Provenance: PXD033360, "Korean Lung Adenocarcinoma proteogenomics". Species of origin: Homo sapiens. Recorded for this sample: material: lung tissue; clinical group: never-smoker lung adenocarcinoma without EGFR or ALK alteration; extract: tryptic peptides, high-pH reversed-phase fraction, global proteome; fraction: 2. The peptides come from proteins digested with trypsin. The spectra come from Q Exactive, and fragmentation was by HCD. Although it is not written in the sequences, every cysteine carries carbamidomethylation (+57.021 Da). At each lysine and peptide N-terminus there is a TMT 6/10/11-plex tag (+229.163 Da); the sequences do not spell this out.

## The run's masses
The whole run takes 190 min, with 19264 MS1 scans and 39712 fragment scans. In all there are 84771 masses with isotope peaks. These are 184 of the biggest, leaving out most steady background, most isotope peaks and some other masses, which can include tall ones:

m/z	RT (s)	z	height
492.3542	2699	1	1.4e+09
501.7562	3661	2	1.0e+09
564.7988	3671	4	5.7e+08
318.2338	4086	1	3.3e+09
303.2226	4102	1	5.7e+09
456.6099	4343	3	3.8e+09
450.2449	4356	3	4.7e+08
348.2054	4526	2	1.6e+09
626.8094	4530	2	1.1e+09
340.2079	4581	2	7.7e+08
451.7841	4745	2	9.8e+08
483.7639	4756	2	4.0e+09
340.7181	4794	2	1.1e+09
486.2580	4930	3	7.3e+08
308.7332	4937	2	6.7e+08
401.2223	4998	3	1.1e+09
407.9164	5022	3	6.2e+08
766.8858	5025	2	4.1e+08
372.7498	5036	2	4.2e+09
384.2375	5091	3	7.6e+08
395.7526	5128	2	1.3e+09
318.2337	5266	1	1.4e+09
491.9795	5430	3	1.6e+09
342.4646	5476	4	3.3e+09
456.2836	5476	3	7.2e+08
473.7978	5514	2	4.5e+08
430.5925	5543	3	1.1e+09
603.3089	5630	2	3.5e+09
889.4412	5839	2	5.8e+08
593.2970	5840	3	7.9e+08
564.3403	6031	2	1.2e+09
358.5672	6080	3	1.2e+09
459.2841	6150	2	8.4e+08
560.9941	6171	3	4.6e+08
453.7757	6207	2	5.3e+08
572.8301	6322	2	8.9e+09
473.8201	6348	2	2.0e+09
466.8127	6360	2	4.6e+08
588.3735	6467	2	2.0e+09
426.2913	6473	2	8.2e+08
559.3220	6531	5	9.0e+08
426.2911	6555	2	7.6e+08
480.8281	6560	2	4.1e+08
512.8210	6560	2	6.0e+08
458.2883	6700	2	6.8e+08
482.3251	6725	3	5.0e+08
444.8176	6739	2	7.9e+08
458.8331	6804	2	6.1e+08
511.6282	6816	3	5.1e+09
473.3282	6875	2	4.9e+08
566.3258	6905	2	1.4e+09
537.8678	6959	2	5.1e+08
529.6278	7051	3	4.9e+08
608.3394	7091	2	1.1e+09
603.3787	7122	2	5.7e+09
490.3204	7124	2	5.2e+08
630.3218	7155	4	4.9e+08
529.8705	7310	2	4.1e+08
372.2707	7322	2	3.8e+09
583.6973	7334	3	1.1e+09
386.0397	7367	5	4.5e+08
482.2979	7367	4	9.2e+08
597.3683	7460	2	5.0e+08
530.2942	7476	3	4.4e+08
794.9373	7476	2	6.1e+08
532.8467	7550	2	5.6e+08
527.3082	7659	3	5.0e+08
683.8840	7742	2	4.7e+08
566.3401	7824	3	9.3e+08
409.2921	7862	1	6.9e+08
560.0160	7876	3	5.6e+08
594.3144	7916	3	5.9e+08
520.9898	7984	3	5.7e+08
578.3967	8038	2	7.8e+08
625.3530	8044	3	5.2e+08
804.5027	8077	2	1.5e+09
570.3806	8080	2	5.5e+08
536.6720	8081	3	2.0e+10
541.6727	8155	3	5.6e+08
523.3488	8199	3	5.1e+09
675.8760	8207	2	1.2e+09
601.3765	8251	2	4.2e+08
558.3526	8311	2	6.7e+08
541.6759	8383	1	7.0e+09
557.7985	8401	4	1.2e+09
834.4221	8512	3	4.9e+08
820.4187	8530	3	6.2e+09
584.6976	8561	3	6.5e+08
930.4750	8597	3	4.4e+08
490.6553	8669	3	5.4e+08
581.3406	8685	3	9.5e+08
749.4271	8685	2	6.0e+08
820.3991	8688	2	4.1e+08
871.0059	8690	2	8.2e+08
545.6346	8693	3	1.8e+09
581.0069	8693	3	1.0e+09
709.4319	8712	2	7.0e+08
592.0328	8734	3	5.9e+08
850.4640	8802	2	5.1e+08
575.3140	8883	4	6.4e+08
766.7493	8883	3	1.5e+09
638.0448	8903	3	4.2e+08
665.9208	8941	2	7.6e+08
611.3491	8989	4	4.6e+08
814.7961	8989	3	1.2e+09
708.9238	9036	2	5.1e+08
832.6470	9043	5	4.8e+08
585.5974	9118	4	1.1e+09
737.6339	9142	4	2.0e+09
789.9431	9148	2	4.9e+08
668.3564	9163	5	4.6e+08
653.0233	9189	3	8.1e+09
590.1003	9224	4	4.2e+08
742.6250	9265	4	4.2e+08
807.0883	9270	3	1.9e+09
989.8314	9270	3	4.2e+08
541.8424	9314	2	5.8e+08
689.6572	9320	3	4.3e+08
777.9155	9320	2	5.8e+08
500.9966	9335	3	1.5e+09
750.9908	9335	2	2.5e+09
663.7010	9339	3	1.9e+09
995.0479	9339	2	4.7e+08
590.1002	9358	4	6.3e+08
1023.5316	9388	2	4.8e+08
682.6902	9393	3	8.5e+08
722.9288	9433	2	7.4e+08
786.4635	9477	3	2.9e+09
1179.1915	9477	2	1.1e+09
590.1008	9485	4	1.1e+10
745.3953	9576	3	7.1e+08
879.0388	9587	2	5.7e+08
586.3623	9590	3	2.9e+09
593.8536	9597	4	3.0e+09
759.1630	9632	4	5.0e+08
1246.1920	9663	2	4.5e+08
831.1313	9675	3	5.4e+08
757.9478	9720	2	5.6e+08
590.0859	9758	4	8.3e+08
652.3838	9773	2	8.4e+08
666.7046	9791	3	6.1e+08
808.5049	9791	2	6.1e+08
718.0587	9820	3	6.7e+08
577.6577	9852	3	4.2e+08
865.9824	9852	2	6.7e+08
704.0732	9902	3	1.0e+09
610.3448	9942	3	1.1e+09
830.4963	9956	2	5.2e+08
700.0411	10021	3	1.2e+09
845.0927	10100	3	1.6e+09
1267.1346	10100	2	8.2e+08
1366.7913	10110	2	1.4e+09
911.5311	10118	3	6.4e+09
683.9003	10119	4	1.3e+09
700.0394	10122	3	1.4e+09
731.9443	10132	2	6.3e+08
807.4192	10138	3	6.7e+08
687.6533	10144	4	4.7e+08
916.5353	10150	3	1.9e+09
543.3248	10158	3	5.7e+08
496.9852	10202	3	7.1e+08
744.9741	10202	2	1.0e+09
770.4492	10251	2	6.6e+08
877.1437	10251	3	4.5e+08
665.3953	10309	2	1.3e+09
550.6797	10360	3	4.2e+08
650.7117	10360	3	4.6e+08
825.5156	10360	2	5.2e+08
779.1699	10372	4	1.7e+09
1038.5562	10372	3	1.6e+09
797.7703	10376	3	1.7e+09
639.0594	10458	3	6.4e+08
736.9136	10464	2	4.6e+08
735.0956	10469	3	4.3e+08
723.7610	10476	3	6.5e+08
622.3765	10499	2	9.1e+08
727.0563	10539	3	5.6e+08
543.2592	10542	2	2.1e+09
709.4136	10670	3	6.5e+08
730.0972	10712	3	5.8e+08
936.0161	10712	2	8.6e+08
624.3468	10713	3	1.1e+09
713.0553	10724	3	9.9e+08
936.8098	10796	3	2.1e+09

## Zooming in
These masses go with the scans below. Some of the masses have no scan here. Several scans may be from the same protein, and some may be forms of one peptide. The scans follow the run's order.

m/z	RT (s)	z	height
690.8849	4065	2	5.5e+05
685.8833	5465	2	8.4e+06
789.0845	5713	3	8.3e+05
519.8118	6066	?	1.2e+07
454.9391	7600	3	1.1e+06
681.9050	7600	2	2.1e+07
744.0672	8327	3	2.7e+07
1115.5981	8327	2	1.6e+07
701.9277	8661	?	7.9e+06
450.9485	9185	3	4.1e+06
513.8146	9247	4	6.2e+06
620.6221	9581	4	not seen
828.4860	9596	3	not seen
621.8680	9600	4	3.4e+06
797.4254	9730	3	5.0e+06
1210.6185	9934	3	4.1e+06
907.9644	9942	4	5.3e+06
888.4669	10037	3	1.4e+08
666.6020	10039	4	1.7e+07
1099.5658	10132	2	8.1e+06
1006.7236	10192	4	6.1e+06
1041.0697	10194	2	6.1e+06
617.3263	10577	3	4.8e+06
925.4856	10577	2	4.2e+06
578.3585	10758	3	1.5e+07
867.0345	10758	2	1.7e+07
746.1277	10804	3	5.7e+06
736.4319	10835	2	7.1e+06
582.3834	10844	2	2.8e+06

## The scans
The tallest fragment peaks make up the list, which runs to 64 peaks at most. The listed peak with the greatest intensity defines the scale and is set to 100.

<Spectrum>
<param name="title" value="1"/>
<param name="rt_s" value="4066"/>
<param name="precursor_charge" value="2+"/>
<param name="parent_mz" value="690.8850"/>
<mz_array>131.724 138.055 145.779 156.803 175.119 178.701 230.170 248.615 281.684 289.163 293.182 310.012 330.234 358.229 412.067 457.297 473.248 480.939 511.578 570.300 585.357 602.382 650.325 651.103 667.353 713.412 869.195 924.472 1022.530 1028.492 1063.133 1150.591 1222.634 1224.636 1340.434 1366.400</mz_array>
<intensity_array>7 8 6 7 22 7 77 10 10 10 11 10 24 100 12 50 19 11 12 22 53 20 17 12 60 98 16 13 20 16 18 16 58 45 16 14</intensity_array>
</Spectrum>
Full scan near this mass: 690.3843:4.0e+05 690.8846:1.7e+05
Match: unassigned

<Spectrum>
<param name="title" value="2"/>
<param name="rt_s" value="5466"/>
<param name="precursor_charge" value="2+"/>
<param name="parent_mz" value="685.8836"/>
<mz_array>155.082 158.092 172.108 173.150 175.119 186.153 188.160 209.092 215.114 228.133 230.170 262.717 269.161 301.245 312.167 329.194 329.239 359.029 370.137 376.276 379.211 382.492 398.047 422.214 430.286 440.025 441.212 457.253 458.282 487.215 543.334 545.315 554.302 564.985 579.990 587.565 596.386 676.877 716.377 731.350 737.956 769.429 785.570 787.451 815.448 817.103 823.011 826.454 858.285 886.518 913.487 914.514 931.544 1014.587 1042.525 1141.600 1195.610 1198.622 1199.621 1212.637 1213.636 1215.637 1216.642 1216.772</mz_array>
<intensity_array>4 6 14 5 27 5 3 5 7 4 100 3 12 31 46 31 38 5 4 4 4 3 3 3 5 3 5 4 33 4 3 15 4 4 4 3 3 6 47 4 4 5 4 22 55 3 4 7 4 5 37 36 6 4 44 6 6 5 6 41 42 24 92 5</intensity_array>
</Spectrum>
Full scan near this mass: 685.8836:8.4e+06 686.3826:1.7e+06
Match: VESGGGVVQPGR
How sure: secure
Protein: Immunoglobulin heavy variable 3-30-3 (IGHV3-30-3, P0DP02) (or a close relative)
What each peak is: 155.082 is internal PG; 158.092 is y(1)-NH3; 175.119 is y(1); 215.114 is y(2)-NH3; 228.133 is internal VQ; 230.170 is cleaved tag; 301.245 is a(1); 312.167 is y(3)-NH3; 329.194 is y(3); 329.239 is b(1); 430.286 is a(2); 457.253 is y(4); 458.282 is b(2); 545.315 is b(3); 676.877 is precursor-H2O++; 716.377 is b(6); 769.429 is y(8); 787.451 is a(7); 815.448 is b(7); 826.454 is y(9); 886.518 is a(8); 913.487 is y(10); 914.514 is b(8); 1042.525 is y(11)

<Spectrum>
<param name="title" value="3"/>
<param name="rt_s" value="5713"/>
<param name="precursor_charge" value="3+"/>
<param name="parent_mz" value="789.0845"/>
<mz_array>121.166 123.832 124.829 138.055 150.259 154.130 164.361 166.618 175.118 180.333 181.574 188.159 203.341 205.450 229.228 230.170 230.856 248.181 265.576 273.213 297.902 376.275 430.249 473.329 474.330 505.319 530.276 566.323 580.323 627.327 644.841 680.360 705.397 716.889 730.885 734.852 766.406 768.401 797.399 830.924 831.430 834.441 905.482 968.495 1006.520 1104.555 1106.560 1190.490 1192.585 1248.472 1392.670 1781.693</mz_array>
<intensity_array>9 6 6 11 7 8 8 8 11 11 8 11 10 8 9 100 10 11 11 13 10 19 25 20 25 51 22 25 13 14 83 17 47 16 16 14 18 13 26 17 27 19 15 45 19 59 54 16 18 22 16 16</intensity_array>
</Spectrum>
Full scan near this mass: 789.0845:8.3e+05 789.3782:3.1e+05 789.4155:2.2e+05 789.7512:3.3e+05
Match: AEGKEGEEATAEAEEK
How sure: secure
Protein: Protein flightless-1 homolog (FLII, Q13045)
What each peak is: 230.170 is cleaved tag; 273.213 is a(1); 376.275 is y(1); 430.249 is b(2); 505.319 is y(2); 530.276 is y(8)-H2O++; 580.323 is b(7)++; 644.841 is b(8)++; 680.360 is b(9)++; 705.397 is y(4); 730.885 is b(10)++; 766.406 is b(11)++; 830.924 is b(12)++; 831.430 is b(12)++ isotope; 834.441 is y(5); 905.482 is y(6); 968.495 is y(14)++; 1006.520 is y(7); 1392.670 is y(11)

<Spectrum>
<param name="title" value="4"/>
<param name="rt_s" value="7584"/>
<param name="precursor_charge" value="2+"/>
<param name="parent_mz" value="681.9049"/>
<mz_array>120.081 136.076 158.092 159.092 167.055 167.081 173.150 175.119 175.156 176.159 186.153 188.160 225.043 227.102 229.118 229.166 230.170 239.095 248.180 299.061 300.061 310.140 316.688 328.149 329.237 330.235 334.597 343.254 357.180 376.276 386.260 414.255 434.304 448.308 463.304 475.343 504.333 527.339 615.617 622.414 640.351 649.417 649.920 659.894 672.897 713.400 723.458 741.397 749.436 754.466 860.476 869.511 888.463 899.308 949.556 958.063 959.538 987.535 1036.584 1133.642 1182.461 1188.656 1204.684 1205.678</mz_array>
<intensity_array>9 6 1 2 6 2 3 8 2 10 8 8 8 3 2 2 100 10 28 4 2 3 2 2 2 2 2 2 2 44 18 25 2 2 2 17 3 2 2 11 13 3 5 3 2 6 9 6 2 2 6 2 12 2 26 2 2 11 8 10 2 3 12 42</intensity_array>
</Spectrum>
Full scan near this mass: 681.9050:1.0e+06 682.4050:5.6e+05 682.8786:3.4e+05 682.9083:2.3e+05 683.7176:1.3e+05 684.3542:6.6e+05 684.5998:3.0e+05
Match: PSPETFVK
How sure: secure
Protein: Very-long-chain 3-oxoacyl-CoA reductase (HSD17B12, Q53GQ0)
What each peak is: 120.081 is F immonium; 230.170 is cleaved tag; 310.140 is internal PET-H2O; 328.149 is internal PET; 376.276 is y(1); 386.260 is a(2); 414.255 is b(2); 475.343 is y(2); 622.414 is y(3); 640.351 is b(4); 672.897 is precursor-H2O++; 713.400 is a(5); 723.458 is y(4); 741.397 is b(5); 860.476 is a(6); 888.463 is b(6); 949.556 is y(6); 959.538 is a(7); 987.535 is b(7); 1036.584 is y(7)

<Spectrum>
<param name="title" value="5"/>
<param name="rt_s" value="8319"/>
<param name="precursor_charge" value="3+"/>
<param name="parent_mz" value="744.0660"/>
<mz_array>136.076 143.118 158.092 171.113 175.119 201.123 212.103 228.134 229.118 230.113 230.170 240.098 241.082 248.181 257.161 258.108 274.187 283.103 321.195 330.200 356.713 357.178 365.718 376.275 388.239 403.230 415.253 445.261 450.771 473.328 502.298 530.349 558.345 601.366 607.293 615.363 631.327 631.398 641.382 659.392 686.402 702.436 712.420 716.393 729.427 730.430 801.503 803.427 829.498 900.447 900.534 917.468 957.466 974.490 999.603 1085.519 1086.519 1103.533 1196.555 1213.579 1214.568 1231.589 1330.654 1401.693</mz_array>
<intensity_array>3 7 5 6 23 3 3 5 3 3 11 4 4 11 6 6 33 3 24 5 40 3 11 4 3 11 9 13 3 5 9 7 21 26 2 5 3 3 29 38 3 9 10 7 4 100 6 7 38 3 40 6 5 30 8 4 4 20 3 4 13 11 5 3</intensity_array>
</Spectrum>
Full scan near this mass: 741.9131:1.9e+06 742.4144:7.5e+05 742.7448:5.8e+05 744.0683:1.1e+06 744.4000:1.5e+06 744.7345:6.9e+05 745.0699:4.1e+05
Match: GTGLTAVAVQEGNSDVVEVR
How sure: secure
Protein: Sushi domain-containing protein 2 (SUSD2, Q9UGT4)
What each peak is: 143.118 is internal GL-CO; 158.092 is y(1)-NH3; 171.113 is internal GL; 175.119 is y(1); 201.123 is internal VE-CO; 228.134 is internal VQ; 229.118 is internal VE; 230.113 is internal QE-CO; 230.170 is cleaved tag; 240.098 is internal QE-H2O; 257.161 is y(2)-NH3; 258.108 is internal QE; 274.187 is y(2); 357.178 is internal VQE; 388.239 is b(2); 403.230 is y(3); 445.261 is b(3); 502.298 is y(4); 530.349 is a(4); 558.345 is b(4); 601.366 is y(5); 607.293 is y(11)-H2O++; 631.398 is a(5); 641.382 is b(5)-H2O; 659.392 is b(5); 702.436 is a(6); 712.420 is b(6)-H2O; 716.393 is y(6); 730.430 is b(6); 801.503 is a(7); 803.427 is y(7); 829.498 is b(7); 900.447 is y(8)-NH3; 900.534 is b(8); 917.468 is y(8); 957.466 is y(9)-NH3; 974.490 is y(9); 999.603 is b(9); 1085.519 is y(10)-H2O; 1086.519 is y(10)-H2O isotope; 1103.533 is y(10); 1213.579 is y(11)-H2O; 1214.568 is y(11)-NH3; 1231.589 is y(11); 1330.654 is y(12); 1401.693 is y(13)

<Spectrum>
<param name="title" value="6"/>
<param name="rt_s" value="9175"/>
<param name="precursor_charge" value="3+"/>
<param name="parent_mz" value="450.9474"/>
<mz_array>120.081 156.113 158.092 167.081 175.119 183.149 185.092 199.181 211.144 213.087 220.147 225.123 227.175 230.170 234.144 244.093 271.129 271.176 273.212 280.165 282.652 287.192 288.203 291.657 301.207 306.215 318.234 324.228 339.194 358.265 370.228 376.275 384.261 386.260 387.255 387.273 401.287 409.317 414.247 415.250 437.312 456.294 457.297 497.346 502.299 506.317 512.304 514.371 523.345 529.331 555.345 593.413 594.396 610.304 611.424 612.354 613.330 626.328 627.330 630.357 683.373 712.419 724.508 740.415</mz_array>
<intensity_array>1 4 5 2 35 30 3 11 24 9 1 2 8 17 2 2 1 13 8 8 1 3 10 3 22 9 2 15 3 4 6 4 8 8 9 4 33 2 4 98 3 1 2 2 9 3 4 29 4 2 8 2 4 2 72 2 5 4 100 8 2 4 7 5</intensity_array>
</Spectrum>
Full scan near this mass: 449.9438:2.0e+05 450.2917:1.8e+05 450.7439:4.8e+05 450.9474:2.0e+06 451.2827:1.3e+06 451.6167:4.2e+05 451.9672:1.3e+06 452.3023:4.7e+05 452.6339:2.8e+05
Match: ANPDLPILIR
How sure: secure
Protein: NADH dehydrogenase [ubiquinone] 1 alpha subcomplex subunit 2 (NDUFA2, O43678)
What each peak is: 158.092 is y(1)-NH3; 175.119 is y(1); 183.149 is internal LP-CO; 185.092 is internal PD-CO; 199.181 is internal IL-CO; 211.144 is internal LP; 213.087 is internal PD; 227.175 is internal IL; 230.170 is cleaved tag; 271.176 is y(2)-NH3; 273.212 is a(1); 288.203 is y(2); 301.207 is b(1); 306.215 is y(5)++; 324.228 is internal LPI; 384.261 is y(3)-NH3; 387.255 is a(2); 401.287 is y(3); 415.250 is b(2); 437.312 is internal LPIL; 497.346 is y(4)-NH3; 512.304 is b(3); 514.371 is y(4); 594.396 is y(5)-NH3; 610.304 is b(4)-NH3; 611.424 is y(5); 627.330 is b(4); 712.419 is a(5); 724.508 is y(6); 740.415 is b(5)

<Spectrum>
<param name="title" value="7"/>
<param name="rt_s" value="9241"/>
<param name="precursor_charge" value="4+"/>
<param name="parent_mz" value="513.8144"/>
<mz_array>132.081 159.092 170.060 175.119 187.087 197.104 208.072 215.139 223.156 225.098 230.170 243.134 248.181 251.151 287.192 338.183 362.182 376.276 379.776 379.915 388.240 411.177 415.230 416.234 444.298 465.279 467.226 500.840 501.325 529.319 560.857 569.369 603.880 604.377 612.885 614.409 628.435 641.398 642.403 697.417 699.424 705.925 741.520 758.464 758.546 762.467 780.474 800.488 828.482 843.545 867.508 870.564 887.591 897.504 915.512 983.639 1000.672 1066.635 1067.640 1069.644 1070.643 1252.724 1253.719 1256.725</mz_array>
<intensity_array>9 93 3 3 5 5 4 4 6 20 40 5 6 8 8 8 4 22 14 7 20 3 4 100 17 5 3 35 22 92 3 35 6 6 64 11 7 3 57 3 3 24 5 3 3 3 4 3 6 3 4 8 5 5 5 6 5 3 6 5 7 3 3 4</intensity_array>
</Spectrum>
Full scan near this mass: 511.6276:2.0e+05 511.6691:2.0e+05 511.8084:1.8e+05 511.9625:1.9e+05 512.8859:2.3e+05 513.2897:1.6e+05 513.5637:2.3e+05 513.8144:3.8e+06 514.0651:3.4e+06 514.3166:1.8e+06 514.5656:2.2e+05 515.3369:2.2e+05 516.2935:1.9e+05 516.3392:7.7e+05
Match: GEILWSHLELLRK
How sure: secure
Protein: GA-binding protein alpha chain (GABPA, Q06546)
What each peak is: 159.092 is W immonium; 197.104 is internal SH-CO; 215.139 is internal EI-CO; 223.156 is internal HL-CO; 225.098 is internal SH; 230.170 is cleaved tag; 243.134 is internal EI; 251.151 is internal HL; 287.192 is b(1); 338.183 is internal SHL; 376.276 is y(1); 379.776 is y(4)++; 379.915 is y(7)+++; 388.240 is a(2); 411.177 is internal WSH; 416.234 is b(2); 444.298 is y(5)++; 467.226 is internal SHLE; 500.840 is y(6)++; 501.325 is a(3); 529.319 is b(3); 560.857 is y(7)-NH3++; 569.369 is y(7)++; 603.880 is y(8)-H2O++; 604.377 is y(8)-NH3++; 612.885 is y(8)++; 614.409 is a(4); 628.435 is y(3)-NH3; 642.403 is b(4); 697.417 is y(9)-NH3++; 705.925 is y(9)++; 741.520 is y(4)-NH3; 758.546 is y(4); 762.467 is y(10)++; 800.488 is a(5); 828.482 is b(5); 870.564 is y(5)-NH3; 887.591 is y(5); 897.504 is b(6)-H2O; 915.512 is b(6); 983.639 is y(6)-NH3; 1000.672 is y(6)

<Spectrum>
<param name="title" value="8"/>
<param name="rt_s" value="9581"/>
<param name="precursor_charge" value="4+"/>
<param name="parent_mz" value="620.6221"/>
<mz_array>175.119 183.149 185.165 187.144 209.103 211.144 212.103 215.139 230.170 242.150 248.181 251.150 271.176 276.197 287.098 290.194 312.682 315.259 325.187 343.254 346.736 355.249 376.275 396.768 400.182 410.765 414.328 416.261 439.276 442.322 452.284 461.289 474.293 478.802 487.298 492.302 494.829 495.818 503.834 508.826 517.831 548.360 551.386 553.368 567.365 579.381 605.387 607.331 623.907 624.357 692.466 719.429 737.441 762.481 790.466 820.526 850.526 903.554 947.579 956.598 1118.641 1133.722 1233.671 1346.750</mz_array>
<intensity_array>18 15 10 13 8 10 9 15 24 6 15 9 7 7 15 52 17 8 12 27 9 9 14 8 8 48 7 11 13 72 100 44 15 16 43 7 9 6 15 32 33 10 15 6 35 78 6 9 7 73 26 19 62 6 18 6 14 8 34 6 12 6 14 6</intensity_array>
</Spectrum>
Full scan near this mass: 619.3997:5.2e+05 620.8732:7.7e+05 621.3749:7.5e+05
Match: LVHLQTLVLN(deam)GNPLLHAQLR
How sure: secure
Protein: Protein flightless-1 homolog (FLII, Q13045)
What each peak is: 175.119 is y(1); 183.149 is internal PL-CO; 187.144 is internal TL-CO; 209.103 is internal HA; 211.144 is internal PL; 212.103 is internal NP; 215.139 is internal TL; 230.170 is cleaved tag; 242.150 is internal LQ; 251.150 is internal HL; 271.176 is y(2)-NH3; 287.098 is internal N(deam)GN; 290.194 is b(3)++; 312.682 is y(5)++; 315.259 is a(1); 325.187 is internal NPL; 343.254 is b(1); 346.736 is b(4)++; 400.182 is internal LN(deam)GN; 410.765 is b(5)++; 414.328 is a(2); 416.261 is y(3); 442.322 is b(2); 452.284 is b(6)-H2O++; 461.289 is b(6)++; 474.293 is y(8)++; 487.298 is y(4); 508.826 is b(7)-H2O++; 517.831 is b(7)++; 551.386 is a(3); 567.365 is b(8)++; 579.381 is b(3); 607.331 is y(5)-NH3; 623.907 is b(9)++; 624.357 is y(5); 692.466 is b(4); 737.441 is y(6); 820.526 is b(5); 850.526 is y(7); 903.554 is b(6)-H2O; 947.579 is y(8); 1118.641 is y(10); 1133.722 is b(8); 1233.671 is y(11); 1346.750 is y(12)

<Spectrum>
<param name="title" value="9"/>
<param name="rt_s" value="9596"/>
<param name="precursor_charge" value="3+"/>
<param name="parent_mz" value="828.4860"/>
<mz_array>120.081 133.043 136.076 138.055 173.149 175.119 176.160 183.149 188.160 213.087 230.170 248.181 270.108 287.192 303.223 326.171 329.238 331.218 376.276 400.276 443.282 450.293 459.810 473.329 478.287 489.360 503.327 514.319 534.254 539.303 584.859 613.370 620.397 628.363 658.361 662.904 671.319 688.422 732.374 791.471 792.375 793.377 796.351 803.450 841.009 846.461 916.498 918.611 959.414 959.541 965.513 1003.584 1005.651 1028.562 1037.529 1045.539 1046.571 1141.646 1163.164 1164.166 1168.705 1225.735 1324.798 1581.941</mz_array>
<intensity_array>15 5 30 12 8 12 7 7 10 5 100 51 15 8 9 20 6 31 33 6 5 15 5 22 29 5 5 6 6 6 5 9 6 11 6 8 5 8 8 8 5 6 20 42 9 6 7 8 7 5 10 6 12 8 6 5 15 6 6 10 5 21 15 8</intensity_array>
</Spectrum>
Match: TFPLDVGSIVGYSGQKK
How sure: secure
Protein: Prolyl endopeptidase (PREP, P48147)
What each peak is: 120.081 is F immonium; 136.076 is Y immonium; 230.170 is cleaved tag; 303.223 is a(1); 326.171 is internal PLD; 331.218 is b(1); 376.276 is y(1); 450.293 is a(2); 459.810 is y(4)++; 478.287 is b(2); 503.327 is y(5)++; 584.859 is y(6)++; 613.370 is y(7)++; 662.904 is y(8)++; 688.422 is b(4); 791.471 is y(11)++; 803.450 is b(5); 841.009 is y(12)++; 918.611 is y(4); 959.541 is b(7); 1003.584 is y(15)++; 1005.651 is y(5); 1028.562 is b(8)-H2O; 1046.571 is b(8); 1141.646 is b(9)-H2O; 1168.705 is y(6); 1225.735 is y(7); 1324.798 is y(8); 1581.941 is y(11)

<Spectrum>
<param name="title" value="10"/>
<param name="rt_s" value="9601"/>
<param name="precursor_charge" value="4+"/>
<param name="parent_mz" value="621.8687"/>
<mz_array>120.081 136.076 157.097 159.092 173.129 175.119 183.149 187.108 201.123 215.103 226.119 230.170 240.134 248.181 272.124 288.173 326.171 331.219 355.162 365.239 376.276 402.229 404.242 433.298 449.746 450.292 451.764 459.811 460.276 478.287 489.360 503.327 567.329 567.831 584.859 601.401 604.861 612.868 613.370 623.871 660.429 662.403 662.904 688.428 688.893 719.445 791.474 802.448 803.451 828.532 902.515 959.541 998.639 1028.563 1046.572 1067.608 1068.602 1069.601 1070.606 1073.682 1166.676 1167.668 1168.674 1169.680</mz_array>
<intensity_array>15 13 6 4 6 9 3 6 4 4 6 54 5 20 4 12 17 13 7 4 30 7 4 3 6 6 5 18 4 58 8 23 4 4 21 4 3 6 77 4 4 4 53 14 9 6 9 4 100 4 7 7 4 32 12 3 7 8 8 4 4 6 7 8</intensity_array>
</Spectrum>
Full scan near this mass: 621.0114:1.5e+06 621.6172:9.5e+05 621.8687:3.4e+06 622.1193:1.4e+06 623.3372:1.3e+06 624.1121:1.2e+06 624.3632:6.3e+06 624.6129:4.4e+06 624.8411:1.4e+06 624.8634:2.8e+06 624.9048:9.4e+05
Match: TFPLDVGSIVGYSGQKK with an M+1 precursor
How sure: secure
Protein: Prolyl endopeptidase (PREP, P48147)
What each peak is: 120.081 is F immonium; 136.076 is Y immonium; 157.097 is internal VG; 173.129 is internal SI-CO; 187.108 is internal DV-CO; 201.123 is internal SI; 215.103 is internal DV; 230.170 is cleaved tag; 272.124 is internal DVG; 326.171 is internal PLD; 331.219 is b(1); 376.276 is y(1); 450.292 is a(2); 459.811 is y(4)++; 460.276 is b(2)-H2O; 478.287 is b(2); 503.327 is y(5)++; 584.859 is y(6)++; 604.861 is y(7)-NH3++; 613.370 is y(7)++; 660.429 is a(4); 662.904 is y(8)++; 688.428 is b(4); 719.445 is y(9)++; 791.474 is y(11)++; 803.451 is b(5); 902.515 is b(6); 959.541 is b(7); 1028.563 is b(8)-H2O; 1046.572 is b(8); 1068.602 is y(16)-NH3++

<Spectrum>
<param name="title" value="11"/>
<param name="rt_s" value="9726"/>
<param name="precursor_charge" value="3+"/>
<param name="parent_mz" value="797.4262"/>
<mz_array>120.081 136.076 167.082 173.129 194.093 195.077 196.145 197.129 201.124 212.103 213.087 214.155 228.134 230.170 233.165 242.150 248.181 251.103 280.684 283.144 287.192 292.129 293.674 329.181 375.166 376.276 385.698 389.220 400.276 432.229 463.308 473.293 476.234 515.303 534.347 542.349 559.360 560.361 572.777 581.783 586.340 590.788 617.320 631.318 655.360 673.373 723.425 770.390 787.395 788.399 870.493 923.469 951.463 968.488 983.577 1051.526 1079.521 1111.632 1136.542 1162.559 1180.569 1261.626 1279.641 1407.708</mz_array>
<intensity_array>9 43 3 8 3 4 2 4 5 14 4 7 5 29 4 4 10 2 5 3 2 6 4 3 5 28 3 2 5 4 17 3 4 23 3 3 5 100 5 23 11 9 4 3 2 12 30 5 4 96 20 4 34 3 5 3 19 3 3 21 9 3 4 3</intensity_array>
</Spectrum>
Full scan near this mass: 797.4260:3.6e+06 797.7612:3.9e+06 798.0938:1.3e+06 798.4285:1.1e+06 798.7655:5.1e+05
Match: GIDASDYQTVQIFYPSK
How sure: secure
Protein: Prolyl endopeptidase (PREP, P48147)
What each peak is: 120.081 is F immonium; 136.076 is Y immonium; 173.129 is internal TV-CO; 201.124 is internal TV; 214.155 is internal QI-CO; 228.134 is internal VQ; 230.170 is cleaved tag; 242.150 is internal QI; 280.684 is y(3)++; 287.192 is b(1); 292.129 is internal YQ; 329.181 is internal QTV; 376.276 is y(1); 389.220 is internal QIF; 400.276 is b(2); 463.308 is y(2); 515.303 is b(3); 542.349 is y(3)-H2O; 560.361 is y(3); 586.340 is b(4); 655.360 is b(5)-H2O; 673.373 is b(5); 723.425 is y(4); 770.390 is b(6)-H2O; 788.399 is b(6); 870.493 is y(5); 923.469 is a(7); 951.463 is b(7); 983.577 is y(6); 1051.526 is a(8); 1079.521 is b(8); 1111.632 is y(7); 1162.559 is b(9)-H2O; 1180.569 is b(9); 1261.626 is b(10)-H2O; 1279.641 is b(10); 1407.708 is b(11)

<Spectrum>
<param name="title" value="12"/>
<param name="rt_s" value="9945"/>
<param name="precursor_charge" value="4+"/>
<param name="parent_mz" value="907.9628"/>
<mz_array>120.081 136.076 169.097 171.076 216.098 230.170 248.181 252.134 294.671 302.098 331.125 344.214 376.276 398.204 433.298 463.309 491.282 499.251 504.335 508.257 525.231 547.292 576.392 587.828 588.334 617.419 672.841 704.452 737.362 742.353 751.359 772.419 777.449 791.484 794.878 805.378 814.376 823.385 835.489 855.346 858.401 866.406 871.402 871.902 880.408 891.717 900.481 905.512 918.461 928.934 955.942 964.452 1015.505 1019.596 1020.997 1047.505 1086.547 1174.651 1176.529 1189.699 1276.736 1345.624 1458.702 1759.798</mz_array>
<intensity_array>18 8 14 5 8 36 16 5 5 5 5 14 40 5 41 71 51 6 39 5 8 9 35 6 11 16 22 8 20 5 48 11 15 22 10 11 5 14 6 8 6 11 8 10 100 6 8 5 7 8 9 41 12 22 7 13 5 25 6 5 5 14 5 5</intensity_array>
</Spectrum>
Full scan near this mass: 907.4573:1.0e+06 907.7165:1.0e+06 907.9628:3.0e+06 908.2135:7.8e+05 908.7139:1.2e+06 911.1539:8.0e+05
Match: TTDEELEEM(ox)LESGNPAIFTSGIIDSQISK
How sure: probable
Protein: Syntaxin-3 (STX3, Q13277)
What each peak is: 120.081 is F immonium; 230.170 is cleaved tag; 331.125 is internal DSQ; 344.214 is y(4)-NH3++; 376.276 is y(1); 463.309 is y(2); 547.292 is b(3); 576.392 is y(3); 704.452 is y(4); 791.484 is y(5); 805.378 is b(5); 918.461 is b(6); 1019.596 is y(7); 1047.505 is b(7); 1189.699 is y(9); 1276.736 is y(10); 1759.798 is b(14)-CH4SO
Likely also present: NFPPSQDASGDLYTTSSQLTLPATQCLAGK [z=4] - 433.298 is y(2); 491.282 is b(2); 504.335 is y(3); 588.334 is b(3); 617.419 is y(4); 772.419 is b(5); 777.449 is y(5); 900.481 is b(6); 905.512 is y(6); 1015.505 is b(7); 1086.547 is b(8); 1174.651 is y(9); 1345.624 is b(11); 1458.702 is b(12)

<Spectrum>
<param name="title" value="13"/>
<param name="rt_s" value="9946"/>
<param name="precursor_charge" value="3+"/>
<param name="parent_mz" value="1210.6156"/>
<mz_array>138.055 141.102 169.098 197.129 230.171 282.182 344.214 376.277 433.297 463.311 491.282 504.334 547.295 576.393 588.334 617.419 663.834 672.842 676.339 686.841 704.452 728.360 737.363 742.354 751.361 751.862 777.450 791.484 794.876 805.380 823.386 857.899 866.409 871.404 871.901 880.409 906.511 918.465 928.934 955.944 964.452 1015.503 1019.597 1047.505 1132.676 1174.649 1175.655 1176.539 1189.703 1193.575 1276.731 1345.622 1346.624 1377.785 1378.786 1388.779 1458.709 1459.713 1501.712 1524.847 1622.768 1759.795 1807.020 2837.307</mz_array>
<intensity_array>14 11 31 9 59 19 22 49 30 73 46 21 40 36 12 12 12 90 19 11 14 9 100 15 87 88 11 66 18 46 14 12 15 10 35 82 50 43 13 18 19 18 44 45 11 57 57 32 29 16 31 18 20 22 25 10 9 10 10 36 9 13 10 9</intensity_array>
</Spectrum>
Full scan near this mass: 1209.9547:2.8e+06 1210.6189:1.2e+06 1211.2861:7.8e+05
Match: TTDEELEEM(ox)LESGNPAIFTSGIIDSQISK with an M+1 precursor
How sure: probable
Alternatives: TTDEELEEMLESGNP(ox)AIFTSGIIDSQISK with an M+1 precursor (outside chance)
Positional isomers that this scan does not fully resolve.
Protein: Syntaxin-3 (STX3, Q13277)
What each peak is (top candidate): 230.171 is cleaved tag; 282.182 is internal PAI; 344.214 is y(4)-NH3++; 376.277 is y(1); 463.311 is y(2); 547.295 is b(3); 576.393 is y(3); 676.339 is b(4); 704.452 is y(4); 791.484 is y(5); 805.380 is b(5); 906.511 is y(6); 918.465 is b(6); 1019.597 is y(7); 1047.505 is b(7); 1132.676 is y(8); 1176.539 is b(8); 1189.703 is y(9); 1276.731 is y(10); 1377.785 is y(11); 1378.786 is y(11) isotope; 1501.712 is b(11)-CH4SO; 1524.847 is y(12)

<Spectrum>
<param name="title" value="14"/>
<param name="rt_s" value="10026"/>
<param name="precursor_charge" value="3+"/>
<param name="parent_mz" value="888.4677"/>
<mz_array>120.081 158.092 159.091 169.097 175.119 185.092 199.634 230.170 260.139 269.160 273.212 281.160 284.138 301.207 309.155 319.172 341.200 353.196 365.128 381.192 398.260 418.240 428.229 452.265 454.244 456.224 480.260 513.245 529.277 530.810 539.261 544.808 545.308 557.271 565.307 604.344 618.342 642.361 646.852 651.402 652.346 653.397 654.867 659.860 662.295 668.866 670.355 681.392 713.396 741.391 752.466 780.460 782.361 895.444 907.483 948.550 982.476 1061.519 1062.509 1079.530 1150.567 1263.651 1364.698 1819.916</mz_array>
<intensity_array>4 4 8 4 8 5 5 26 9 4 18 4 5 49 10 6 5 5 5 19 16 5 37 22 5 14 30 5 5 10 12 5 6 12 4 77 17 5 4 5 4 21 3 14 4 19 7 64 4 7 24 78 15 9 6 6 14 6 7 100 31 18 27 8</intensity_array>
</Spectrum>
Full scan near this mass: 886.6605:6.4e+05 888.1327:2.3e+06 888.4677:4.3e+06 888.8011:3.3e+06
Match: APPWVPAM(ox)GFTLAPSLGCFVGSR
How sure: probable
Protein: Translocator protein (TSPO, P30536)
What each peak is: 120.081 is F immonium; 158.092 is y(1)-NH3; 159.091 is W immonium; 169.097 is internal PA; 175.119 is y(1); 185.092 is internal PS; 230.170 is cleaved tag; 273.212 is a(1); 284.138 is internal PW; 301.207 is b(1); 319.172 is y(3); 365.128 is internal GCF; 381.192 is internal PPW; 398.260 is b(2); 418.240 is y(4); 454.244 is internal WVPA; 480.260 is internal PPWV; 565.307 is y(5); 653.397 is a(4); 662.295 is internal PSLGCF; 681.392 is b(4); 752.466 is a(5); 780.460 is b(5); 782.361 is y(7); 895.444 is y(8); 948.550 is b(7); 982.476 is y(9); 1061.519 is y(10)-H2O; 1062.509 is y(10)-NH3; 1079.530 is y(10); 1150.567 is y(11); 1263.651 is y(12); 1364.698 is y(13); 1819.916 is y(18)-CH4SO

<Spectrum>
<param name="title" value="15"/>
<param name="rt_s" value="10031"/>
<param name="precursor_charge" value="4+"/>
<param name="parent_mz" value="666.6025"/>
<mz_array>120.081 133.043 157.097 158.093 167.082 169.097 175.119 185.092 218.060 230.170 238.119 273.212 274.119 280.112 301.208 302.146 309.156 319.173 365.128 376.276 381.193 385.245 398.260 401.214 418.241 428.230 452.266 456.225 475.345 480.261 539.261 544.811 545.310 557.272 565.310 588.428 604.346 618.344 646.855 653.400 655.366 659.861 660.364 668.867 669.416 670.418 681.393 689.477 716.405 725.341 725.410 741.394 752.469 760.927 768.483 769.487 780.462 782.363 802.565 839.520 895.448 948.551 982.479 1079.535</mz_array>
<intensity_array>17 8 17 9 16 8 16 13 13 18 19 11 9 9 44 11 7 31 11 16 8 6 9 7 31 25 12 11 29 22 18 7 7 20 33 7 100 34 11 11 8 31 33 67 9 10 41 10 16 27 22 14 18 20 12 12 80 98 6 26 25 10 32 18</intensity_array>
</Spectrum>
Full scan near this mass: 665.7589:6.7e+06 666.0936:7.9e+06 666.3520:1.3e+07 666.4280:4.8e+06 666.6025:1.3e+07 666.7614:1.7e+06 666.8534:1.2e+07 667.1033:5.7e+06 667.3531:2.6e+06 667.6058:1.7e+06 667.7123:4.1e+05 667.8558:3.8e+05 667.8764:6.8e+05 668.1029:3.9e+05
The same neutral mass as scan 14, in a different charge state and at about the same time. Shared peaks include scan 14's y(1), y(3), y(4), y(5), y(7), y(8), y(9) and y(10).
Match: APPWVPAM(ox)GFTLAPSLGCFVGSR
How sure: probable
Protein: Translocator protein (TSPO, P30536)
What each peak is: 120.081 is F immonium; 133.043 is C(cam) immonium; 157.097 is internal VG; 158.093 is y(1)-NH3; 167.082 is internal PS-H2O; 169.097 is internal PA; 175.119 is y(1); 185.092 is internal PS; 218.060 is internal GC; 230.170 is cleaved tag; 273.212 is a(1); 301.208 is b(1); 302.146 is y(3)-NH3; 319.173 is y(3); 365.128 is internal GCF; 381.193 is internal PPW; 398.260 is b(2); 401.214 is y(4)-NH3; 418.241 is y(4); 480.261 is internal PPWV; 565.310 is y(5); 653.400 is a(4); 681.393 is b(4); 725.341 is y(6); 752.469 is a(5); 780.462 is b(5); 782.363 is y(7); 895.448 is y(8); 948.551 is b(7); 982.479 is y(9); 1079.535 is y(10)
Likely also present: GPATLVAPASVITIVK [z=3] - 376.276 is y(1); 475.345 is y(2); 588.428 is y(3); 669.416 is b(5); 689.477 is y(4); 768.483 is b(6); 802.565 is y(5); 839.520 is b(7)

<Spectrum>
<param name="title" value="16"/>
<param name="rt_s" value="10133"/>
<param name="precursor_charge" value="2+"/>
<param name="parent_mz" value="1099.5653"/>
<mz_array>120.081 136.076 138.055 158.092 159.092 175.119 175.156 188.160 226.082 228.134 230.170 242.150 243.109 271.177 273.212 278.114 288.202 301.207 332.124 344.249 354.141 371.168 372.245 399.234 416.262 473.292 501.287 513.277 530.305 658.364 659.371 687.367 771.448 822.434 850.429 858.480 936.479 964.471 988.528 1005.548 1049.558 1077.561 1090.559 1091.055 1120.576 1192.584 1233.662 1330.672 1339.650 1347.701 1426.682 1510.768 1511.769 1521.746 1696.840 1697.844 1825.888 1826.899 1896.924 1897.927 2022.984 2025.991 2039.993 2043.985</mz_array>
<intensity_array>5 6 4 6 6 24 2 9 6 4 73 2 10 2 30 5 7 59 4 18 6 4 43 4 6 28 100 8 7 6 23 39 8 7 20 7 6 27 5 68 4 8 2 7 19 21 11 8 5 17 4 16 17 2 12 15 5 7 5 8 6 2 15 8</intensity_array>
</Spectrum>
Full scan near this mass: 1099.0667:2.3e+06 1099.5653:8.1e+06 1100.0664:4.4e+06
Match: AAEWYNIDFSLQNQLR with an M+1 precursor
How sure: secure
Protein: Protein flightless-1 homolog (FLII, Q13045)
What each peak is: 120.081 is F immonium; 136.076 is Y immonium; 158.092 is y(1)-NH3; 159.092 is W immonium; 175.119 is y(1); 228.134 is internal NI; 230.170 is cleaved tag; 242.150 is internal LQ; 243.109 is internal QN; 271.177 is y(2)-NH3; 273.212 is a(1); 278.114 is internal YN; 288.202 is y(2); 301.207 is b(1); 344.249 is a(2); 371.168 is internal QNQ; 372.245 is b(2); 399.234 is y(3)-NH3; 416.262 is y(3); 473.292 is a(3); 501.287 is b(3); 513.277 is y(4)-NH3; 530.305 is y(4); 658.364 is y(5); 659.371 is a(4); 687.367 is b(4); 771.448 is y(6); 822.434 is a(5); 850.429 is b(5); 858.480 is y(7); 936.479 is a(6); 964.471 is b(6); 988.528 is y(8)-NH3; 1005.548 is y(8); 1049.558 is a(7); 1077.561 is b(7); 1090.559 is precursor-NH3++; 1091.055 is precursor-NH3++ isotope; 1120.576 is y(9); 1192.584 is b(8); 1233.662 is y(10); 1330.672 is y(11)-NH3; 1339.650 is b(9); 1347.701 is y(11); 1426.682 is b(10); 1510.768 is y(12); 1511.769 is y(12) isotope; 1521.746 is b(11)-H2O; 1696.840 is y(13); 1697.844 is y(13) isotope; 1825.888 is y(14); 1826.899 is y(14) isotope; 1896.924 is y(15); 1897.927 is y(15) isotope

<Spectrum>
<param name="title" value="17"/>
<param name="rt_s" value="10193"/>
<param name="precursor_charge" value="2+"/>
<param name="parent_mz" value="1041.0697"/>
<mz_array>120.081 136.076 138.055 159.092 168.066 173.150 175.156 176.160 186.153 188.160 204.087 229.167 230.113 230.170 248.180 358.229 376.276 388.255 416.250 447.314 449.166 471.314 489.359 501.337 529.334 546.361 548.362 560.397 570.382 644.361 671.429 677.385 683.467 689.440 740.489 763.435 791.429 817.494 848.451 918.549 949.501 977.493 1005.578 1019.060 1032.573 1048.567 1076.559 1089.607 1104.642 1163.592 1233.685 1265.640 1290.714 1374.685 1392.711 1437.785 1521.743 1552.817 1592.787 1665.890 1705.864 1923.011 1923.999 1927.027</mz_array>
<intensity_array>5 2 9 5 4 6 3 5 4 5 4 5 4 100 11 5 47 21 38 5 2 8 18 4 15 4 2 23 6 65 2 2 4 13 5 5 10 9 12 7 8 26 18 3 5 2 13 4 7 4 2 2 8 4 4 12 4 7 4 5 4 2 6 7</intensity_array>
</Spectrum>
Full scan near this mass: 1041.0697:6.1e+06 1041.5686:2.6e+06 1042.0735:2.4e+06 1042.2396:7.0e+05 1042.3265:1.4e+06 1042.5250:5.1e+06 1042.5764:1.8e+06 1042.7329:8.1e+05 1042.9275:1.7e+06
Match: WLDFGEVSTQEALK
How sure: secure
Protein: Abasic site processing protein HMCES (HMCES, Q96FZ2)
What each peak is: 120.081 is F immonium; 159.092 is W immonium; 230.113 is internal TQ; 230.170 is cleaved tag; 376.276 is y(1); 388.255 is a(1); 416.250 is b(1); 449.166 is internal DFGE; 489.359 is y(2); 501.337 is a(2); 529.334 is b(2); 560.397 is y(3); 644.361 is b(3); 671.429 is y(4)-H2O; 689.440 is y(4); 763.435 is a(4); 791.429 is b(4); 817.494 is y(5); 848.451 is b(5); 918.549 is y(6); 949.501 is a(6); 977.493 is b(6); 1005.578 is y(7); 1048.567 is a(7); 1076.559 is b(7); 1104.642 is y(8); 1163.592 is b(8); 1233.685 is y(9); 1290.714 is y(10); 1374.685 is b(10)-H2O; 1392.711 is b(10); 1437.785 is y(11); 1521.743 is b(11); 1552.817 is y(12); 1592.787 is b(12); 1665.890 is y(13); 1705.864 is b(13)

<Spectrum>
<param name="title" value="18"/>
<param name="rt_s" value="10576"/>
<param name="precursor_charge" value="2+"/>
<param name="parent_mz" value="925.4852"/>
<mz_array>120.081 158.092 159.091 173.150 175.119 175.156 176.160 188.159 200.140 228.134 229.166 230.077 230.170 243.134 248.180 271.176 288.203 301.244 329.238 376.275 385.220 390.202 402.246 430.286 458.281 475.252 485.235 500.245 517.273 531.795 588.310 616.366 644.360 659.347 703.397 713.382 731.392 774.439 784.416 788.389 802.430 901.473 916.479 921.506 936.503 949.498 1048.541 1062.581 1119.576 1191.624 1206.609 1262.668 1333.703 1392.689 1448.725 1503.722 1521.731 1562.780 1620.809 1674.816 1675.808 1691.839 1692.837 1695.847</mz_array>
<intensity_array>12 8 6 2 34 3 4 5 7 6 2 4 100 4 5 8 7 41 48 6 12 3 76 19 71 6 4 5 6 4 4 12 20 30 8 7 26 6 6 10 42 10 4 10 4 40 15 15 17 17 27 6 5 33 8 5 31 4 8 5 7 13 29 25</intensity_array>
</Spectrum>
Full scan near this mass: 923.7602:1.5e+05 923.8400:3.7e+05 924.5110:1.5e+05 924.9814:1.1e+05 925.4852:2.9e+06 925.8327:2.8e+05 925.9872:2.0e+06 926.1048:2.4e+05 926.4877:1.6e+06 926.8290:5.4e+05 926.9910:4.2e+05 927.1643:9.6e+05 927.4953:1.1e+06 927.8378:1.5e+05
Match: VEWSAFLEAADNLR
How sure: secure
Protein: Multifunctional methyltransferase subunit TRM112-like protein (TRMT112, Q9UI30)
What each peak is: 120.081 is F immonium; 158.092 is y(1)-NH3; 159.091 is W immonium; 175.119 is y(1); 200.140 is internal NL-CO; 228.134 is internal NL; 230.077 is internal DN; 230.170 is cleaved tag; 243.134 is internal LE; 271.176 is y(2)-NH3; 288.203 is y(2); 301.244 is a(1); 329.238 is b(1); 385.220 is y(3)-NH3; 390.202 is internal FLE; 402.246 is y(3); 430.286 is a(2); 458.281 is b(2); 500.245 is y(4)-NH3; 517.273 is y(4); 588.310 is y(5); 616.366 is a(3); 644.360 is b(3); 659.347 is y(6); 703.397 is a(4); 713.382 is b(4)-H2O; 731.392 is b(4); 774.439 is a(5); 784.416 is b(5)-H2O; 788.389 is y(7); 802.430 is b(5); 901.473 is y(8); 916.479 is precursor-H2O++; 921.506 is a(6); 949.498 is b(6); 1048.541 is y(9); 1062.581 is b(7); 1119.576 is y(10); 1191.624 is b(8); 1206.609 is y(11); 1262.668 is b(9); 1333.703 is b(10); 1392.689 is y(12); 1448.725 is b(11); 1503.722 is y(13)-H2O; 1521.731 is y(13); 1562.780 is b(12)

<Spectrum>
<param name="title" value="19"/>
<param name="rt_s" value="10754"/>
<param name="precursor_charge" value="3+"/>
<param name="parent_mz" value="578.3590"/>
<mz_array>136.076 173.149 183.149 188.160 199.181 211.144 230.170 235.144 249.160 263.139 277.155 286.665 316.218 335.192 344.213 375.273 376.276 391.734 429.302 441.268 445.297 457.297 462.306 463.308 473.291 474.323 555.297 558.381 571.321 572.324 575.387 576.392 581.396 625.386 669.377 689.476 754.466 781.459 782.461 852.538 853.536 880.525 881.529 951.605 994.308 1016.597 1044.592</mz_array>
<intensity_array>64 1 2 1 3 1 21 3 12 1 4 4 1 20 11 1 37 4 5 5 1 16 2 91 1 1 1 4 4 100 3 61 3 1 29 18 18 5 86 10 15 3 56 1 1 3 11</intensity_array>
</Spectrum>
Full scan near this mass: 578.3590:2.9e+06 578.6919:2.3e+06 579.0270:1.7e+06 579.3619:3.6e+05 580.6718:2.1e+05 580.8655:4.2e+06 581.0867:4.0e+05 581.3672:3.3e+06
Match: NLDPLVYLLSK
How sure: secure
Protein: Gamma-tubulin complex component 2 (TUBGCP2, Q9BSJ2)
What each peak is: 136.076 is Y immonium; 183.149 is internal PL-CO; 211.144 is internal PL; 230.170 is cleaved tag; 235.144 is internal VY-CO; 249.160 is internal YL-CO; 263.139 is internal VY; 277.155 is internal YL; 316.218 is a(1); 344.213 is b(1); 376.276 is y(1); 429.302 is a(2); 445.297 is y(2)-H2O; 457.297 is b(2); 463.308 is y(2); 555.297 is b(3)-NH3; 558.381 is y(3)-H2O; 572.324 is b(3); 576.392 is y(3); 669.377 is b(4); 689.476 is y(4); 754.466 is a(5); 782.461 is b(5); 852.538 is y(5); 853.536 is a(6); 881.529 is b(6); 951.605 is y(6); 1016.597 is a(7); 1044.592 is b(7)

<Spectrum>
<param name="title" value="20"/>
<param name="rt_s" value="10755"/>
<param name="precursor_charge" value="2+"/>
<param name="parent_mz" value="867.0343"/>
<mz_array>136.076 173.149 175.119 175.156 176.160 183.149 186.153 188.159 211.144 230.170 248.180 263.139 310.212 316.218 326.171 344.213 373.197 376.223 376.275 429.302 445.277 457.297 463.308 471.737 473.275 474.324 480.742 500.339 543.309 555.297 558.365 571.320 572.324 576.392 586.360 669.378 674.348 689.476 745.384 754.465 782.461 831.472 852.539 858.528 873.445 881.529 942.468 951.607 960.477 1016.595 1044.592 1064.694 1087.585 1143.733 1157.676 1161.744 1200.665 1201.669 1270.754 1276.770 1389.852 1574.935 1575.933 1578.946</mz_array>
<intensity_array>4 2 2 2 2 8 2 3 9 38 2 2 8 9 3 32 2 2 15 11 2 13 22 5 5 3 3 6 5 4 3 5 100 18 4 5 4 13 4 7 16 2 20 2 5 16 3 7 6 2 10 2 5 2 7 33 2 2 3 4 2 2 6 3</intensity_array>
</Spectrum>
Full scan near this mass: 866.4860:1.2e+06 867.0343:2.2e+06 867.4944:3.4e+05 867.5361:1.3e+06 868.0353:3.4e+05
The same neutral mass as scan 19, at another charge and at about the same time. Shared peaks include that scan's b(6), b(7), y(1), y(2), y(3), y(4), y(5) and y(6).
Match: NLDPLVYLLSK
How sure: secure
Protein: Gamma-tubulin complex component 2 (TUBGCP2, Q9BSJ2)
What each peak is: 136.076 is Y immonium; 183.149 is internal PL-CO; 211.144 is internal PL; 230.170 is cleaved tag; 263.139 is internal VY; 310.212 is internal PLV; 316.218 is a(1); 326.171 is internal LDP; 344.213 is b(1); 376.223 is internal LVY; 376.275 is y(1); 429.302 is a(2); 457.297 is b(2); 463.308 is y(2); 473.275 is internal PLVY; 555.297 is b(3)-NH3; 572.324 is b(3); 576.392 is y(3); 586.360 is internal PLVYL; 669.378 is b(4); 689.476 is y(4); 754.465 is a(5); 782.461 is b(5); 852.539 is y(5); 858.528 is precursor-NH3++; 881.529 is b(6); 951.607 is y(6); 1016.595 is a(7); 1044.592 is b(7); 1064.694 is y(7); 1143.733 is y(8)-H2O; 1157.676 is b(8); 1161.744 is y(8); 1270.754 is b(9); 1276.770 is y(9); 1389.852 is y(10)

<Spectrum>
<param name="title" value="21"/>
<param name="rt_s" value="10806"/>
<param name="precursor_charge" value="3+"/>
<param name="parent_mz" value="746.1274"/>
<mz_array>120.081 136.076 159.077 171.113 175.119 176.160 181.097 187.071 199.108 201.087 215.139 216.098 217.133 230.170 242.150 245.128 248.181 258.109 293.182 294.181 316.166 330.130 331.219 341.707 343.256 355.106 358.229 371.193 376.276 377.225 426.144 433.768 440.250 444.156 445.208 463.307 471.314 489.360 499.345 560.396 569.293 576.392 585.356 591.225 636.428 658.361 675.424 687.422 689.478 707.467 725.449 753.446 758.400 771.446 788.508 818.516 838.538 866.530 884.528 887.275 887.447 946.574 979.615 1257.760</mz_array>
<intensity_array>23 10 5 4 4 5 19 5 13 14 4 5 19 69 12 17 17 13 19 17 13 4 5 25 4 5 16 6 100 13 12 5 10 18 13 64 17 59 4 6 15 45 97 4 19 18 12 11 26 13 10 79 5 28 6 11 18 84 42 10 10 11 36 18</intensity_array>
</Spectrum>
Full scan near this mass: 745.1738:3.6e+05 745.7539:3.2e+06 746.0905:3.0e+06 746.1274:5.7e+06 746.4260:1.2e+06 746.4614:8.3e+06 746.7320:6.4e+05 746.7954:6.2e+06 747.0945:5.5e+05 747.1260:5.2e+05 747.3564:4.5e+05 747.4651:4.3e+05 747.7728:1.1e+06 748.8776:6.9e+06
Match: QLNPALIPTLQELLSK
How sure: secure
Protein: Ubiquitin carboxyl-terminal hydrolase 34 (USP34, Q70CQ2)
What each peak is: 171.113 is internal PT-CO; 181.097 is internal PT-H2O; 199.108 is internal PT; 215.139 is internal TL; 230.170 is cleaved tag; 242.150 is internal LQ; 258.109 is internal QE; 358.229 is b(1); 371.193 is internal LQE; 376.276 is y(1); 440.250 is internal PTLQ; 463.307 is y(2); 471.314 is b(2); 569.293 is internal PTLQE; 576.392 is y(3); 585.356 is b(3); 689.478 is y(4); 725.449 is a(5); 753.446 is b(5); 818.516 is y(5); 838.538 is a(6); 866.530 is b(6); 946.574 is y(6); 979.615 is b(7); 1257.760 is y(9)
Likely also present: TPETLLPFAEAEAFLK [z=3] - 489.360 is y(2); 636.428 is y(3); 658.361 is b(4); 707.467 is y(4); 771.446 is b(5); 884.528 is b(6)

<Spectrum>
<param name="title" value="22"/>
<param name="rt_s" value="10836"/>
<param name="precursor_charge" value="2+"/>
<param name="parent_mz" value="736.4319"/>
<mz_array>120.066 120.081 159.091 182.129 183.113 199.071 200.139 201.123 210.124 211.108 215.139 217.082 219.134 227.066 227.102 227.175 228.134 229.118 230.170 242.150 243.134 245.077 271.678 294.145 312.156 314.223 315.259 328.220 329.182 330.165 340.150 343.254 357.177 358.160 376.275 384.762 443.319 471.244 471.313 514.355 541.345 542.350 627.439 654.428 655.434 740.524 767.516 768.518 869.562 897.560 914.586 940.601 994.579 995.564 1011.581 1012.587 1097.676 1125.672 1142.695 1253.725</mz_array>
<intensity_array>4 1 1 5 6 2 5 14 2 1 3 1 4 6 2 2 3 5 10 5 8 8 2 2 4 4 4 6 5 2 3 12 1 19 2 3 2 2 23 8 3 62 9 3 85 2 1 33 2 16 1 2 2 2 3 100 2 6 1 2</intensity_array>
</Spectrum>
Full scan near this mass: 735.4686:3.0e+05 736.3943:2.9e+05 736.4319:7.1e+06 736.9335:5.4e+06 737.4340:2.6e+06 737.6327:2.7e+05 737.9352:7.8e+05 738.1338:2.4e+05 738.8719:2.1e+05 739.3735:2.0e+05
Match: LQAILEDIQVT
How sure: secure
Protein: Bifunctional glutamate/proline--tRNA ligase (EPRS1, P07814)
What each peak is: 120.066 is y(1); 200.139 is internal QV-CO; 201.123 is y(2)-H2O; 215.139 is internal LE-CO; 217.082 is internal ED-CO; 219.134 is y(2); 227.066 is internal ED-H2O; 227.175 is internal IL; 228.134 is internal QV; 229.118 is internal DI; 230.170 is cleaved tag; 242.150 is internal IQ; 243.134 is internal LE; 245.077 is internal ED; 315.259 is a(1); 329.182 is y(3)-H2O; 330.165 is y(3)-NH3; 340.150 is internal LED-H2O; 343.254 is b(1); 357.177 is internal DIQ; 358.160 is internal LED; 443.319 is a(2); 471.244 is internal ILED; 471.313 is b(2); 514.355 is a(3); 542.350 is b(3); 627.439 is a(4); 655.434 is b(4); 740.524 is a(5); 768.518 is b(5); 869.562 is a(6); 897.560 is b(6); 994.579 is b(7)-H2O; 995.564 is b(7)-NH3; 1012.587 is b(7); 1097.676 is a(8); 1125.672 is b(8); 1253.725 is b(9)

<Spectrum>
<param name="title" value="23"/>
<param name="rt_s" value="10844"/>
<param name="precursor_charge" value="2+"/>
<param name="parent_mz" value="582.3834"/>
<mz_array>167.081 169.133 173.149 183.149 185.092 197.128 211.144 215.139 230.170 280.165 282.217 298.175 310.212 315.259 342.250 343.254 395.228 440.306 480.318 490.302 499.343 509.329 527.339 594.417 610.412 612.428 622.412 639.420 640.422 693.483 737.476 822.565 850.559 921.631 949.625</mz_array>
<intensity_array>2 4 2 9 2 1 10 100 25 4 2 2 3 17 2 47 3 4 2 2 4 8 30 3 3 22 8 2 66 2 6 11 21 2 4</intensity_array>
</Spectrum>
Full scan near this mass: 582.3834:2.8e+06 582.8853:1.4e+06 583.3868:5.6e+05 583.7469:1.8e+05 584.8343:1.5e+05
Match: LPSIPLVPV
How sure: secure
Protein: Mitochondrial import receptor subunit TOM34 (TOMM34, Q15785)
What each peak is: 167.081 is internal PS-H2O; 183.149 is internal IP-CO; 185.092 is internal PS; 197.128 is y(2)-H2O; 211.144 is internal IP; 215.139 is y(2); 230.170 is cleaved tag; 280.165 is internal PSI-H2O; 298.175 is internal PSI; 310.212 is internal PLV; 315.259 is a(1); 343.254 is b(1); 395.228 is internal PSIP; 440.306 is b(2); 499.343 is a(3); 509.329 is b(3)-H2O; 527.339 is b(3); 612.428 is a(4); 622.412 is b(4)-H2O; 640.422 is b(4); 737.476 is b(5); 822.565 is a(6); 850.559 is b(6); 921.631 is a(7); 949.625 is b(7)

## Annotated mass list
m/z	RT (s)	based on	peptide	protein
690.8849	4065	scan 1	unlabelled	-
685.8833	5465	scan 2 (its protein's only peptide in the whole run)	VESGGGVVQPGR	IGHV3-30-3 (or a close relative) (rests on one peptide)
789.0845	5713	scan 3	AEGKEGEEATAEAEEK	FLII
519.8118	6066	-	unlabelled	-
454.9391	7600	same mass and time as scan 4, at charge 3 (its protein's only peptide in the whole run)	PSPETFVK	HSD17B12 (rests on one peptide)
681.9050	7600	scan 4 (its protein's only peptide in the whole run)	PSPETFVK	HSD17B12 (rests on one peptide)
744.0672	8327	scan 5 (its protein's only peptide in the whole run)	GTGLTAVAVQEGNSDVVEVR	SUSD2 (rests on one peptide)
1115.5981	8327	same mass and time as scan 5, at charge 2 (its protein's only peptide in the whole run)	GTGLTAVAVQEGNSDVVEVR	SUSD2 (rests on one peptide)
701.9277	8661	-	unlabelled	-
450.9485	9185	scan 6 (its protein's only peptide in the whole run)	ANPDLPILIR	NDUFA2 (rests on one peptide)
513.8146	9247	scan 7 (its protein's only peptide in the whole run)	GEILWSHLELLRK	GABPA (rests on one peptide)
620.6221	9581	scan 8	LVHLQTLVLN(deam)GNPLLHAQLR	FLII
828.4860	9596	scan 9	TFPLDVGSIVGYSGQKK	PREP
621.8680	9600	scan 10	TFPLDVGSIVGYSGQKK with an M+1 precursor	PREP
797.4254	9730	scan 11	GIDASDYQTVQIFYPSK	PREP
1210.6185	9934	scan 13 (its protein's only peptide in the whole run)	TTDEELEEM(ox)LESGNPAIFTSGIIDSQISK with an M+1 precursor (site uncertain)	STX3 (rests on one peptide)
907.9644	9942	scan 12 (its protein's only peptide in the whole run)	TTDEELEEM(ox)LESGNPAIFTSGIIDSQISK	STX3 (rests on one peptide)
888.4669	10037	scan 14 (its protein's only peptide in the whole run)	APPWVPAM(ox)GFTLAPSLGCFVGSR	TSPO (rests on one peptide)
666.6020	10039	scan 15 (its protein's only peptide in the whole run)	APPWVPAM(ox)GFTLAPSLGCFVGSR	TSPO (rests on one peptide)
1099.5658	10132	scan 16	AAEWYNIDFSLQNQLR with an M+1 precursor	FLII
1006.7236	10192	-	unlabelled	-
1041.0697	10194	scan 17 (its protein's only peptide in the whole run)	WLDFGEVSTQEALK	HMCES (rests on one peptide)
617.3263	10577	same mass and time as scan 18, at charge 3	VEWSAFLEAADNLR	TRMT112
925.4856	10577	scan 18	VEWSAFLEAADNLR	TRMT112
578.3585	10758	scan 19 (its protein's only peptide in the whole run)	NLDPLVYLLSK	TUBGCP2 (rests on one peptide)
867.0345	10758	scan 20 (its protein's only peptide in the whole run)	NLDPLVYLLSK	TUBGCP2 (rests on one peptide)
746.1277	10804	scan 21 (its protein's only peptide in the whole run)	QLNPALIPTLQELLSK	USP34 (rests on one peptide)
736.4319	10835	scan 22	LQAILEDIQVT	EPRS1
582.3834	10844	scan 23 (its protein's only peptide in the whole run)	LPSIPLVPV	TOMM34 (rests on one peptide)

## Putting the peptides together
- Scans 3, 8 and 16: 3 peptides of Protein flightless-1 homolog (FLII, Q13045). These scans cover residues 173-192, 386-401 and 959-974 of its 1269 residues.
- Scans 9, 10 and 11: 2 peptides of Prolyl endopeptidase (PREP, P48147). These scans cover residues 374-390 and 429-445 of its 710 residues.